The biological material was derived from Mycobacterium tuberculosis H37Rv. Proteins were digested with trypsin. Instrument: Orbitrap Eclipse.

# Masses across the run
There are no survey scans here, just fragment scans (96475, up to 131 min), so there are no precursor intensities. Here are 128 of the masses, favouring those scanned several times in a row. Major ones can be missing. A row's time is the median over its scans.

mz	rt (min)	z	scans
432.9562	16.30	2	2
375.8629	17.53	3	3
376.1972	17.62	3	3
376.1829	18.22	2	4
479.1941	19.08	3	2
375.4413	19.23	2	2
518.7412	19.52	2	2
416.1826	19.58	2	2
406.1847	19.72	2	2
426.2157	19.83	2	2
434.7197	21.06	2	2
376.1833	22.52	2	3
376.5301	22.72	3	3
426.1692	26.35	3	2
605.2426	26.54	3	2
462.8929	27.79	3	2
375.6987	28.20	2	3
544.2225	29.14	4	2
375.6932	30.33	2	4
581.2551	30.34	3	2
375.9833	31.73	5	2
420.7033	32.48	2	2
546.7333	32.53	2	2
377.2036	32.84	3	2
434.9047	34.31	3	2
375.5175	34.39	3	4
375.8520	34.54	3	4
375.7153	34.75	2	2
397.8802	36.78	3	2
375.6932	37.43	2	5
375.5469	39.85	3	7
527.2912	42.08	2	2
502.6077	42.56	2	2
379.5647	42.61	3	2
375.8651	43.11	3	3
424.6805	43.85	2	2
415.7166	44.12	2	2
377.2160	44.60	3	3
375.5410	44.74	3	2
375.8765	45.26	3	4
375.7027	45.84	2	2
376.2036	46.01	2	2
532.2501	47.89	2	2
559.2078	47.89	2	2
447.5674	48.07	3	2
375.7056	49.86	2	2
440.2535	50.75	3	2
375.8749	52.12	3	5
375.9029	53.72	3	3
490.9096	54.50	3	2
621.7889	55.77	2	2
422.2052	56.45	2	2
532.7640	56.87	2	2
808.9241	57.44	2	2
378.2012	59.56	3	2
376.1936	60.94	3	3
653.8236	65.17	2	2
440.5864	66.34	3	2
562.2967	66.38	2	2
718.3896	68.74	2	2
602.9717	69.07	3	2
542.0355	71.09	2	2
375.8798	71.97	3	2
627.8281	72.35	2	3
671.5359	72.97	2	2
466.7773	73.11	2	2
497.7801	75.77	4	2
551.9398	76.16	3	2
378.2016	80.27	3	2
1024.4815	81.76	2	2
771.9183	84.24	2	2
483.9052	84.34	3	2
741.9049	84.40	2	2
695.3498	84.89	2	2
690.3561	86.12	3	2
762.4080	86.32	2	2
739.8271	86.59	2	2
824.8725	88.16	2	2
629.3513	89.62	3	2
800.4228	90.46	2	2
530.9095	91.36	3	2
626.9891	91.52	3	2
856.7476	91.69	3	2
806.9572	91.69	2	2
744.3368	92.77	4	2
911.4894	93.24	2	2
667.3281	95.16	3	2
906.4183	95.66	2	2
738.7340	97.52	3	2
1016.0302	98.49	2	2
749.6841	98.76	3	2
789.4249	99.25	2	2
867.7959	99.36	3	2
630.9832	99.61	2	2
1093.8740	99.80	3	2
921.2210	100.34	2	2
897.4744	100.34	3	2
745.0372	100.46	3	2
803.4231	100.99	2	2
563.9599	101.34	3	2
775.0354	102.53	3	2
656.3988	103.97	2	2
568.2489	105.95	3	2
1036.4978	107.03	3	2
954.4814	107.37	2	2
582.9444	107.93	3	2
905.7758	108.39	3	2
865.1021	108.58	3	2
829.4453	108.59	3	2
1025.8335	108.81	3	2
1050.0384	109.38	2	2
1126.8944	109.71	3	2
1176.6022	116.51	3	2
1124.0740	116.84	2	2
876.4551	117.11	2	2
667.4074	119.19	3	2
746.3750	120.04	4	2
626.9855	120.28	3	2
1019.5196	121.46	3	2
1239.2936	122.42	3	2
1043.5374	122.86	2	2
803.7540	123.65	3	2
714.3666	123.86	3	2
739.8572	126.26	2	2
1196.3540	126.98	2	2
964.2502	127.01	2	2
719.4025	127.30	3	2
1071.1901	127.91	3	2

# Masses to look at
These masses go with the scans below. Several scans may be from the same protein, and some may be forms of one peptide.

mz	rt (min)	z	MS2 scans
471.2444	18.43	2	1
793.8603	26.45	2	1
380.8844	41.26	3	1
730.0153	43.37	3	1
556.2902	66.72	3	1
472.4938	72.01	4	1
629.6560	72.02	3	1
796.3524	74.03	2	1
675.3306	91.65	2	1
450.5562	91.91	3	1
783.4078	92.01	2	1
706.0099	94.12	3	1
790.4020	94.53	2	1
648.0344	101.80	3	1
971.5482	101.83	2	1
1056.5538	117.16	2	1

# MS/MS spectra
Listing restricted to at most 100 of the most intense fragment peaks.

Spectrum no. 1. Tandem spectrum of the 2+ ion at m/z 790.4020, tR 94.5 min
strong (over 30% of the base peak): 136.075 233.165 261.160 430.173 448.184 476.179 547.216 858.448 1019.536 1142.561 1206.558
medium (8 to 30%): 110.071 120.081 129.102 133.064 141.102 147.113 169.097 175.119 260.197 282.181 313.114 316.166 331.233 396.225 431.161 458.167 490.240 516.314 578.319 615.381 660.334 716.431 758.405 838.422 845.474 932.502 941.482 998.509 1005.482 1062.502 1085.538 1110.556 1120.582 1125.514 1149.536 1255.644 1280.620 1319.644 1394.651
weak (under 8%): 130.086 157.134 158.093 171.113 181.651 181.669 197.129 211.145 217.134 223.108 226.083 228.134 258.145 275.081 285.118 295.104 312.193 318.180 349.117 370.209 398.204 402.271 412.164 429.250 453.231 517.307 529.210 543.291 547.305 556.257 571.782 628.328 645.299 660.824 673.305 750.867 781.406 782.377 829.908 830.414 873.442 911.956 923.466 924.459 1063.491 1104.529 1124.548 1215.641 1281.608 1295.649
Match: LFIGSGM[Oxidation]PTGLWER [high]
From: Acyl-CoA synthetase (A4S10_01764, A0A0E8WRY8)
Ions assigned: y1 175.119, y3 490.240, y7 858.448, y8 1005.482, y9 1062.502, y10 1149.536, y11 1206.558, y12 1319.644, b2 261.160, y1-NH3 158.093, y8-CH4SO 941.482, y9-CH4SO 998.509, y10-CH4SO 1085.538, y11-CH4SO 1142.561, y12-CH4SO 1255.644, a2 233.165, precursor-CH4SO²⁺ 758.405, int. IGS 258.145, int. FIG 318.180, int. GSGM[Oxidation] 349.117, immonium F 120.081

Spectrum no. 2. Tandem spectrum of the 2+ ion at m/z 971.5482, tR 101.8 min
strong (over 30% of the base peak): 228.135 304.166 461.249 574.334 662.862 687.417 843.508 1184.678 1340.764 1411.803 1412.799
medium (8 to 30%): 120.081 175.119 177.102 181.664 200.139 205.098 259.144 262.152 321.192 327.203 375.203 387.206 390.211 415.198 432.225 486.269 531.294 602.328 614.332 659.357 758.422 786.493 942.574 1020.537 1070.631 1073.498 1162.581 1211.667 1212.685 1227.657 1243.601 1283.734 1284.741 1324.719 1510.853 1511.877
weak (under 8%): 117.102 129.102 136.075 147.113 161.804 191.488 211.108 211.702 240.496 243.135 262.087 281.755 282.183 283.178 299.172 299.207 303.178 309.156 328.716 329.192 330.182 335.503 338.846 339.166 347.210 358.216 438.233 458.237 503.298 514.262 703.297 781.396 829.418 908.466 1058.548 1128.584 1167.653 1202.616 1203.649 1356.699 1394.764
Match: GFVQVAGVNQVGVLLAQSR [high]
From: Acyl-CoA synthetase (A4S10_01764, A0A0E8WRY8)
Ions assigned: y1 175.119, y2 262.152, y3 390.211, y4 461.249, y5 574.334, y6 687.417, y7 786.493, y8 843.508, y9 942.574, y10 1070.631, y11 1184.678, y12 1283.734, y13 1340.764, y14 1411.803, b2 205.098, b3 304.166, b4 432.225, b5 531.294, b6 602.328, b7 659.357, b8 758.422, y11-NH3 1167.653, y14-NH3 1394.764, b4-NH3 415.198, b5-NH3 514.262, a2 177.102, a5 503.298, int. VQ-CO 200.139, int. VQ 228.135, int. QVA 299.172, int. VQV 327.203, int. FVQ 375.203, immonium F 120.081, y12 iso1 1284.741, y14 iso1 1412.799

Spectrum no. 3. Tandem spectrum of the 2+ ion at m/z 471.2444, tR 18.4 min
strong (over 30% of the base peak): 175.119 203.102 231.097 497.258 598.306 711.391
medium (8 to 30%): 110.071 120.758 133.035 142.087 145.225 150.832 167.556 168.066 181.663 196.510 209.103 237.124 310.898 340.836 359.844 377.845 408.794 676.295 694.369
Match: TELTGQHR [high]
From: Acyl-CoA synthetase (A4S10_01764, A0A0E8WRY8)
Ions assigned: y1 175.119, y4 497.258, y5 598.306, y6 711.391, b2 231.097, y6-NH3 694.369, a2 203.102, immonium H 110.071

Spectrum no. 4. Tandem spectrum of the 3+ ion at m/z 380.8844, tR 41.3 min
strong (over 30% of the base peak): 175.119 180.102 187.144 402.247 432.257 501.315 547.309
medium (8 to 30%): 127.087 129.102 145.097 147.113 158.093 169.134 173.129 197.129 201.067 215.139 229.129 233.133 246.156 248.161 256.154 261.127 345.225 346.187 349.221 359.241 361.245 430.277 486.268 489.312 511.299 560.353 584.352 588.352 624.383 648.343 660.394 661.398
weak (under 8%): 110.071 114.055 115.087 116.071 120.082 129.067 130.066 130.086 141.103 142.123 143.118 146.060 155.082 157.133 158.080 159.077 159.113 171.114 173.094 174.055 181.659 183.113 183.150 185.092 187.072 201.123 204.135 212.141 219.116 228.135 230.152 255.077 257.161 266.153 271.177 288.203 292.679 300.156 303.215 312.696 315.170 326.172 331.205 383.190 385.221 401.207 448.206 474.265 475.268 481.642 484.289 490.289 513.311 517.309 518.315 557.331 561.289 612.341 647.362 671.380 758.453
Match: GPIDPTASVKR [fairly high]
From: Acyl-CoA synthetase (A4S10_01764, A0A0E8WRY8)
Ions assigned: y1 175.119, y2 303.215, y4 489.312, y5 560.353, y6 661.398, y6²⁺ 331.205, y7 758.453, b2 155.082, b4 383.190, y1-NH3 158.093, a2 127.087
Probably co-isolated: TLGELTK [z=2] - y1 147.113, b2 215.139, y2 248.161, y3 361.245, b4 401.207, y4 490.289, y5 547.309, y6 660.394

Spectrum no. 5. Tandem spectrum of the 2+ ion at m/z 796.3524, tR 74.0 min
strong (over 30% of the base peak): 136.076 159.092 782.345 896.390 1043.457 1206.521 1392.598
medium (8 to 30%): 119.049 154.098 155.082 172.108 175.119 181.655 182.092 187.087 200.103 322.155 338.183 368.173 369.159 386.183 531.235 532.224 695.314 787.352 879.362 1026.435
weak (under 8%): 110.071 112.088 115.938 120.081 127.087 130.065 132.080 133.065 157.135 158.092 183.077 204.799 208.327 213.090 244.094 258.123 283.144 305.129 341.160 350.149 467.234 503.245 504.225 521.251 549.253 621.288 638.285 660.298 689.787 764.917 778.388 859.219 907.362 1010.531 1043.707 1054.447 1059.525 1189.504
Match: QAWYFNSGGNEYR [high]
From: Acyl-CoA synthetase (A4S10_01764, A0A0E8WRY8)
Ions assigned: y1 175.119, y2 338.183, y3 467.234, y5 638.285, y6 695.314, y7 782.345, y8 896.390, y9 1043.457, y10 1206.521, y11 1392.598, b2 200.103, b3 386.183, b4 549.253, y1-NH3 158.092, y9-NH3 1026.435, y10-NH3 1189.504, b2-H2O 182.092, b2-NH3 183.077, b3-H2O 368.173, b3-NH3 369.159, b4-H2O 531.235, b4-NH3 532.224, a2 172.108, a4 521.251, precursor-H2O²⁺ 787.352, int. NE 244.094, int. AW 258.123, int. WY-CO 322.155, int. WY 350.149, immonium R-NH3 112.088, immonium F 120.081, immonium Y 136.076, immonium W 159.092

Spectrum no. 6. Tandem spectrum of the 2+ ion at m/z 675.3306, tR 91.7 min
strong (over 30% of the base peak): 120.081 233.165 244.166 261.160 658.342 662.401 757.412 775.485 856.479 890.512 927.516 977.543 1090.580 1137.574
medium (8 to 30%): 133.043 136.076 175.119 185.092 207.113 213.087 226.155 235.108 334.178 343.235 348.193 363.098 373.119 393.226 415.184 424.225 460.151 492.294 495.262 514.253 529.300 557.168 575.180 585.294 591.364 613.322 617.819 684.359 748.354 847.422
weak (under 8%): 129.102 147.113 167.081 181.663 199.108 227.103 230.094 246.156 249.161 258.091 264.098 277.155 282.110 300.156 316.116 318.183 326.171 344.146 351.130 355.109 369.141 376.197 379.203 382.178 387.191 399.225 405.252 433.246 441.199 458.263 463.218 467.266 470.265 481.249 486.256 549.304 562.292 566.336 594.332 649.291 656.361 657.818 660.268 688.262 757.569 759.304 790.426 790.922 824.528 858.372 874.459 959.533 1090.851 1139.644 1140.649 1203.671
Match: DPC[Carbamidomethyl]SDIAVVFAR [high]
From: Carboxylesterase Culp1 (cut7, P9WP43)
Ions assigned: y1 175.119, y2 246.156, y3 393.226, y4 492.294, y5 591.364, y6 662.401, y7 775.485, y8 890.512, y9 977.543, y10 1137.574, y11²⁺ 617.819, b2 213.087, b3 373.119, b4 460.151, b5 575.180, b6 688.262, b7 759.304, b8 858.372, y3-NH3 376.197, y9-H2O 959.533, b3-H2O 355.109, b5-H2O 557.168, a2 185.092, a6 660.268, int. DIA 300.156, int. VFA 318.183, int. C[Carbamidomethyl]SD 363.098, int. SDIA 387.191, int. DIAV 399.225, immonium F 120.081, immonium C(cam) 133.043

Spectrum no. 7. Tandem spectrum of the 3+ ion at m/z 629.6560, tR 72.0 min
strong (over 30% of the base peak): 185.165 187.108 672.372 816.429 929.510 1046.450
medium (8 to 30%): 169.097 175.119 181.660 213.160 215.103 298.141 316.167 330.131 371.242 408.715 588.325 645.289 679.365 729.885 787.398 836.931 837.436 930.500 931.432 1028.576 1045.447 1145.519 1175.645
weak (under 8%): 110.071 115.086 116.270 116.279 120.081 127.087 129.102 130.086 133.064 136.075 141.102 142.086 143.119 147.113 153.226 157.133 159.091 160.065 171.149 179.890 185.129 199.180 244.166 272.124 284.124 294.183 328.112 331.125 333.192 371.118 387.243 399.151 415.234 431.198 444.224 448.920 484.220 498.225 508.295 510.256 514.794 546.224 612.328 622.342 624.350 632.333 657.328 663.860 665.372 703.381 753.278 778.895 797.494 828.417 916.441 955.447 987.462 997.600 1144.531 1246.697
Match: DVVDDPAFVLHGNHPVR [high]
From: Acyl-CoA synthetase (A4S10_01764, A0A0E8WRY8)
Ions assigned: y1 175.119, y3 371.242, y4 508.295, y5 622.342, y6 679.365, y7 816.429, y7²⁺ 408.715, y8 929.510, y9 1028.576, y9²⁺ 514.794, y10 1175.645, y10²⁺ 588.325, y12²⁺ 672.372, y13²⁺ 729.885, y14²⁺ 787.398, y15²⁺ 836.931, b2 215.103, y12-NH3²⁺ 663.860, y15-NH3²⁺ 828.417, a2 187.108, int. PA-CO 141.102, int. PA 169.097, int. VL-CO 185.165, int. VL 213.160, int. DPA 284.124, int. PAF 316.167, int. DDP 328.112, int. VDD 330.131, int. DDPA 399.151, int. PAFV 415.234, immonium H 110.071, immonium F 120.081, y15²⁺ iso1 837.436

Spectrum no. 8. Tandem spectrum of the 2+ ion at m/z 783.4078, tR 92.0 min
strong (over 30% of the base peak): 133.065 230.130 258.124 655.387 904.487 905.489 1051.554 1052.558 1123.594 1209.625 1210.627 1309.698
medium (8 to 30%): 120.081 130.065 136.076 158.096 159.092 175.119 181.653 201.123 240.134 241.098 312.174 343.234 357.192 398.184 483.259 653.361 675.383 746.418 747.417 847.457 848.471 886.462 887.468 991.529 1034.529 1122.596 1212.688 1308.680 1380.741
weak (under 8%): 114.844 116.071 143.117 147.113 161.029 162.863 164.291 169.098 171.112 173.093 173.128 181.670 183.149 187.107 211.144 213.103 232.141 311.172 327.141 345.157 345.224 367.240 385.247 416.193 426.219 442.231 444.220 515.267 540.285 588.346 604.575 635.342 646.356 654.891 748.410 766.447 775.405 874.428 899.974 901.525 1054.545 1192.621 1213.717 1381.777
Match: WAVSAFGTASTAALGR [high]
From: Acyl-CoA synthetase (A4S10_01764, A0A0E8WRY8)
Ions assigned: y1 175.119, y2 232.141, y3 345.224, y6 588.346, y7 675.383, y8 746.418, y9 847.457, y10 904.487, y11 1051.554, y12 1122.596, y13 1209.625, y14 1308.680, b2 258.124, b3 357.192, b4 444.220, b5 515.267, y10-NH3 887.468, y11-NH3 1034.529, b4-H2O 426.219, a2 230.130, immonium F 120.081, immonium W 159.092

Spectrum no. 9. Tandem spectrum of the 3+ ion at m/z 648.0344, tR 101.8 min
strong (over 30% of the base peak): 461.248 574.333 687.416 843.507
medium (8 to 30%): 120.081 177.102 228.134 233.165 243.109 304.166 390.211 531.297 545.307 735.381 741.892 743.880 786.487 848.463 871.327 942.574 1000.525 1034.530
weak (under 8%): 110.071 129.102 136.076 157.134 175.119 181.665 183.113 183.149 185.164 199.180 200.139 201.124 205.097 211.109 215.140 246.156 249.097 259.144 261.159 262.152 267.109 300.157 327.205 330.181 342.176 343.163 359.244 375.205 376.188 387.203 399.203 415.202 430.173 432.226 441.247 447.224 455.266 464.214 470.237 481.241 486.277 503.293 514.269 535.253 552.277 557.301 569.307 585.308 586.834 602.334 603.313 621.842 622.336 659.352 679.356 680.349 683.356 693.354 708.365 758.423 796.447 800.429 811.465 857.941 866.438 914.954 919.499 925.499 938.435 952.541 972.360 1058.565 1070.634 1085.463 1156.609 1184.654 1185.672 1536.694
The same neutral mass as scan 2, at another charge and at about the same time. Shared peaks include scan 2's y3, y4, y5, y6, y7, y8, y9 and y10.
Match: GFVQVAGVNQVGVLLAQSR [high]
From: Acyl-CoA synthetase (A4S10_01764, A0A0E8WRY8)
Ions assigned: y1 175.119, y2 262.152, y3 390.211, y4 461.248, y5 574.333, y6 687.416, y7 786.487, y8 843.507, y9 942.574, y10 1070.634, b2 205.097, b3 304.166, b4 432.226, b5 531.297, b6 602.334, b7 659.352, b8 758.423, b10 1000.525, b12 1156.609, y5-NH3 557.301, y16-NH3²⁺ 811.465, b4-NH3 415.202, b5-NH3 514.269, b6-NH3 585.308, a2 177.102, int. VQ-CO 200.139, int. VQ 228.134, int. NQ 243.109, int. VQV 327.205, int. VNQ 342.176, int. FVQ 375.205, int. VNQV 441.247, immonium F 120.081

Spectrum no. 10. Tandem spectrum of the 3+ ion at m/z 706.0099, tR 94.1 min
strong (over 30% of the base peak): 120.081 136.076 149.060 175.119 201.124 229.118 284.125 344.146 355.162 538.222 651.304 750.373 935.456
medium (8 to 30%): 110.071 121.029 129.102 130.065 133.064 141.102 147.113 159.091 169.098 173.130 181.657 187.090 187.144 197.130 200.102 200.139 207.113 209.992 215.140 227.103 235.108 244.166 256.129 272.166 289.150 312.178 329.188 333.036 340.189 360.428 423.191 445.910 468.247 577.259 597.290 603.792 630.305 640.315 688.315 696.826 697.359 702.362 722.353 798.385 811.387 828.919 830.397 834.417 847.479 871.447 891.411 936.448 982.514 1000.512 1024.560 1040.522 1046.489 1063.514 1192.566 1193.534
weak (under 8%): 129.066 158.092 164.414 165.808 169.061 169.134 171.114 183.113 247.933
Match: DLDLPADALEQGQVIDM[Oxidation]EK [high]
From: Acyl-CoA synthetase (A4S10_01764, A0A0E8WRY8)
Ions assigned: y1 147.113, y3 423.191, y4 538.222, y5 651.304, y6 750.373, y8 935.456, y9 1063.514, y10 1192.566, y15²⁺ 830.397, b2 229.118, b3 344.146, b8 811.387, y1-H2O 129.102, y9-NH3 1046.489, a2 201.124, int. PAD 284.125, int. PADA 355.162, int. PADAL 468.247, int. PADALE 597.290

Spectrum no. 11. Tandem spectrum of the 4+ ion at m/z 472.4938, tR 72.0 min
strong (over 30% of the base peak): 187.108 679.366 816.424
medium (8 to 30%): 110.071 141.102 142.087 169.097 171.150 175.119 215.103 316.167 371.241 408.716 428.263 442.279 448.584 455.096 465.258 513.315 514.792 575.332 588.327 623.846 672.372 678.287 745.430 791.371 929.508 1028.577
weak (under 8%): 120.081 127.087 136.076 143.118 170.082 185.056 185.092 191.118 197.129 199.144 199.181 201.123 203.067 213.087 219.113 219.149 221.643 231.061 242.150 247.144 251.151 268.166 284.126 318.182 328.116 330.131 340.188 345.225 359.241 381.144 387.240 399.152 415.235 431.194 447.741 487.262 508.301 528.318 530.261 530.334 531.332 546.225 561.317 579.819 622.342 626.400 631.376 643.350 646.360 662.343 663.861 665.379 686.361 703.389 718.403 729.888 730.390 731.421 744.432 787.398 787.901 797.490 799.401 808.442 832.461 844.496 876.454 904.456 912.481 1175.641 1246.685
Same neutral mass as scan 7, in a different charge state and at about the same time. Shared peaks include that scan's y8, y9, y9²⁺, y10, y10²⁺, y12²⁺, y13²⁺ and y14²⁺.
Match: DVVDDPAFVLHGNHPVR [high]
From: Acyl-CoA synthetase (A4S10_01764, A0A0E8WRY8)
Ions assigned: y1 175.119, y3 371.241, y4 508.301, y5 622.342, y6 679.366, y6²⁺ 340.188, y7 816.424, y7²⁺ 408.716, y8 929.508, y8²⁺ 465.258, y9 1028.577, y9²⁺ 514.792, y10 1175.641, y10²⁺ 588.327, y11 1246.685, y11²⁺ 623.846, y12²⁺ 672.372, y12³⁺ 448.584, y13²⁺ 729.888, y14²⁺ 787.398, b2 215.103, y6-NH3 662.343, y7-NH3 799.401, y8-NH3 912.481, y10-NH3²⁺ 579.819, y12-NH3²⁺ 663.861, a2 187.108, int. PA-CO 141.102, int. PA 169.097, int. VV-CO 171.150, int. DP-CO 185.092, int. AF-CO 191.118, int. PV 197.129, int. VV 199.144, int. DD-CO 203.067, int. DP 213.087, int. AF 219.113, int. FV-CO 219.149, int. DD 231.061, int. FV 247.144, int. LH 251.151, int. DPA 284.126, int. PAF 316.167, int. AFV 318.182, int. DDP 328.116, int. VDD 330.131, int. DDPA 399.152, int. PAFV 415.235, int. DPAF 431.194, int. PAFVL 528.318, int. PAFVLH 665.379, immonium H 110.071, immonium F 120.081, y13²⁺ iso1 730.390, y14²⁺ iso1 787.901
Probably co-isolated: FRGDSDLLAPGLR [z=3] - y3 345.225, y4 442.279, y5 513.315, y6 626.400, b6 678.287, b7 791.371, b8 904.456

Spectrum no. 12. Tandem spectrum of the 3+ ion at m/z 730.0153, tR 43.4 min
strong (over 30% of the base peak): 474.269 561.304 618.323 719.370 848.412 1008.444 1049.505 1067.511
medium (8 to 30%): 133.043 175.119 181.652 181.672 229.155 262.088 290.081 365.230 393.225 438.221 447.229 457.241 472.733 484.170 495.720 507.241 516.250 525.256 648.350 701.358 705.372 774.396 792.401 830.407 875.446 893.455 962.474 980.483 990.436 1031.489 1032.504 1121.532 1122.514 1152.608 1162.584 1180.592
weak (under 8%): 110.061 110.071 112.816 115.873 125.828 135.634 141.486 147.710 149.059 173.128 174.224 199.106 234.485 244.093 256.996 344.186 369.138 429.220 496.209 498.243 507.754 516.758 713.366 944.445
Match: LAAHPASGSTSSLC[Carbamidomethyl]ETGSPTTR [high]
From: Uncharacterized protein (A4S10_02097, A0A0E8NV03)
Ions assigned: y1 175.119, y4 474.269, y6 618.323, y7 719.370, y8 848.412, y9 1008.444, y10 1121.532, b4 393.225, b7 648.350, b8 705.372, b9 792.401, b10 893.455, b10²⁺ 447.229, b11 980.483, b12 1067.511, b13 1180.592, y4-NH3 457.241, y7-H2O 701.358, y8-H2O 830.407, y9-H2O 990.436, y9-H2O²⁺ 495.720, y9-NH3²⁺ 496.209, b8-H2O²⁺ 344.186, b9-H2O 774.396, b10-H2O 875.446, b10-H2O²⁺ 438.221, b11-H2O 962.474, b12-H2O 1049.505, b12-H2O²⁺ 525.256, b13-H2O 1162.584, a4 365.230, a13 1152.608, int. PT 199.106, int. C[Carbamidomethyl]E-CO 262.088, int. C[Carbamidomethyl]E 290.081, immonium H 110.071, immonium C(cam) 133.043

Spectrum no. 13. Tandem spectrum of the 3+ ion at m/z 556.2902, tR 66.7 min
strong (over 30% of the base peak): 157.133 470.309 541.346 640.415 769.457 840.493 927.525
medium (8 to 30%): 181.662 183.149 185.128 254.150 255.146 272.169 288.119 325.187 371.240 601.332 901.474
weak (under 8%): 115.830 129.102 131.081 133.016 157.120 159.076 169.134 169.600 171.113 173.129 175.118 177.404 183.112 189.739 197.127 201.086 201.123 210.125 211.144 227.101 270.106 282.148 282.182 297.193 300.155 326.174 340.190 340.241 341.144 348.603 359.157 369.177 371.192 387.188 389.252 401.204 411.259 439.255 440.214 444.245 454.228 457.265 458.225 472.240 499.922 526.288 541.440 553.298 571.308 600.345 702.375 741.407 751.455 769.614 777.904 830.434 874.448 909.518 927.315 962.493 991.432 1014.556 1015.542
Match: LGPGDHKPVEDFLSR [low]
From: Uncharacterized protein (A4S10_02097, A0A0E8NV03), if the peptide is right
Ions assigned: y1 175.118, y8 962.493, b2 171.113, b4 325.187, b5 440.214, a4 297.193
Probably co-isolated: ALSAEVAVVPR [z=2] - b2 185.128, y2 272.169, y3 371.240, y4 470.309, b5 472.240, y5 541.346, b6 571.308, y6 640.415, y7 769.457, y8 840.493, y9 927.525

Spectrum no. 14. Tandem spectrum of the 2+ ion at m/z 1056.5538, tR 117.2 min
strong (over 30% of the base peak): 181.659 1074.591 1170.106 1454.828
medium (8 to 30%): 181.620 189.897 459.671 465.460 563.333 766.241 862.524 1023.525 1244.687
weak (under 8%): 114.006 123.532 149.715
Match: LANDDEPLGLPDSVLAGFIR [fairly high]
From: Ribonuclease VapC43 (vapC43, P9WF55)
Ions assigned: y5 563.333, y8 862.524, y10 1074.591, y12 1244.687, y14 1454.828

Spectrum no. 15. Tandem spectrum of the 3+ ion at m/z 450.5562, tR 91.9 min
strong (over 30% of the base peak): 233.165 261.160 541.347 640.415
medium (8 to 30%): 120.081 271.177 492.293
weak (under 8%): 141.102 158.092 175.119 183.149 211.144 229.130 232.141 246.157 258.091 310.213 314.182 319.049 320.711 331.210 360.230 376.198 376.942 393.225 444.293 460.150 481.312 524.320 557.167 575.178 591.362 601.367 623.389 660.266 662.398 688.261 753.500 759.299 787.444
The same neutral mass as scan 6, in a different charge state and at about the same time. Recurring here: scan 6's b6, b7, y1, y2, y3, y4, y5 and y6.
Match: DPC[Carbamidomethyl]SDIAVVFAR [high]
From: Carboxylesterase Culp1 (cut7, P9WP43)
Ions assigned: y1 175.119, y2 246.157, y3 393.225, y4 492.293, y5 591.362, y6 662.398, b4 460.150, b5 575.178, b6 688.261, b7 759.299, y1-NH3 158.092, y2-NH3 229.130, y3-NH3 376.198, b5-H2O 557.167, a6 660.266, immonium F 120.081

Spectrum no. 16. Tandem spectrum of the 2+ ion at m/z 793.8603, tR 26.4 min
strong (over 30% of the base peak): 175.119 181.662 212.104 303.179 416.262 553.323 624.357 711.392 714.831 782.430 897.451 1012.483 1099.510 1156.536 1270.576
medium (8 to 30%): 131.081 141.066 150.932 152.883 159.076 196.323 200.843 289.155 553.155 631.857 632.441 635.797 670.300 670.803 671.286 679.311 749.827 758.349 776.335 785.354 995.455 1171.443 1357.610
Match: ASASNGSDDASAHIQR [high]
From: Carboxylesterase Culp1 (cut7, P9WP43)
Ions assigned: y1 175.119, y2 303.179, y3 416.262, y4 553.323, y5 624.357, y6 711.392, y7 782.430, y8 897.451, y9 1012.483, y10 1099.510, y11 1156.536, y12 1270.576, y12²⁺ 635.797, y13 1357.610, y13²⁺ 679.311, y14²⁺ 714.831, y15²⁺ 758.349, b2 159.076, y9-NH3 995.455, y13-H2O²⁺ 670.300, y13-NH3²⁺ 670.803, y15-NH3²⁺ 749.827, b2-H2O 141.066, b3-H2O 212.104, a2 131.081, precursor-NH3²⁺ 785.354

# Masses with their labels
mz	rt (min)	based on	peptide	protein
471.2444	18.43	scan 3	TELTGQHR	Acyl-CoA synthetase (A0A0E8WRY8)
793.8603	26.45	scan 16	ASASNGSDDASAHIQR	cut7
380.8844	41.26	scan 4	GPIDPTASVKR	Acyl-CoA synthetase (A0A0E8WRY8)
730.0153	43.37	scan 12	LAAHPASGSTSSLC[Carbamidomethyl]ETGSPTTR	Uncharacterized protein (A0A0E8NV03)
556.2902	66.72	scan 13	LGPGDHKPVEDFLSR (only a guess)	Uncharacterized protein (A0A0E8NV03), if the peptide is right
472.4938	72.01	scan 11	DVVDDPAFVLHGNHPVR	Acyl-CoA synthetase (A0A0E8WRY8)
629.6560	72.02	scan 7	DVVDDPAFVLHGNHPVR	Acyl-CoA synthetase (A0A0E8WRY8)
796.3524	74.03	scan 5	QAWYFNSGGNEYR	Acyl-CoA synthetase (A0A0E8WRY8)
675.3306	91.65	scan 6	DPC[Carbamidomethyl]SDIAVVFAR	cut7
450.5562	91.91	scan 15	DPC[Carbamidomethyl]SDIAVVFAR	cut7
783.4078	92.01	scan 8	WAVSAFGTASTAALGR	Acyl-CoA synthetase (A0A0E8WRY8)
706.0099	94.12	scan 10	DLDLPADALEQGQVIDM[Oxidation]EK	Acyl-CoA synthetase (A0A0E8WRY8)
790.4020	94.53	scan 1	LFIGSGM[Oxidation]PTGLWER	Acyl-CoA synthetase (A0A0E8WRY8)
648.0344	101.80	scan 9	GFVQVAGVNQVGVLLAQSR	Acyl-CoA synthetase (A0A0E8WRY8)
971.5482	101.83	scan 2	GFVQVAGVNQVGVLLAQSR	Acyl-CoA synthetase (A0A0E8WRY8)
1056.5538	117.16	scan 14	LANDDEPLGLPDSVLAGFIR	vapC43

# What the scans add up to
- Scans 1, 2, 3, 4, 5, 7, 8, 9, 10 and 11: 8 peptides of Acyl-CoA synthetase (A4S10_01764, A0A0E8WRY8). These scans cover residues 572-590, 634-649, 711-741, 803-832, 967-979 and 987-994 of its 998 residues.
- Scans 6, 15 and 16: 2 peptides of Carboxylesterase Culp1 (cut7, P9WP43). These scans cover residues 33-44 and 87-102 of its 217 residues.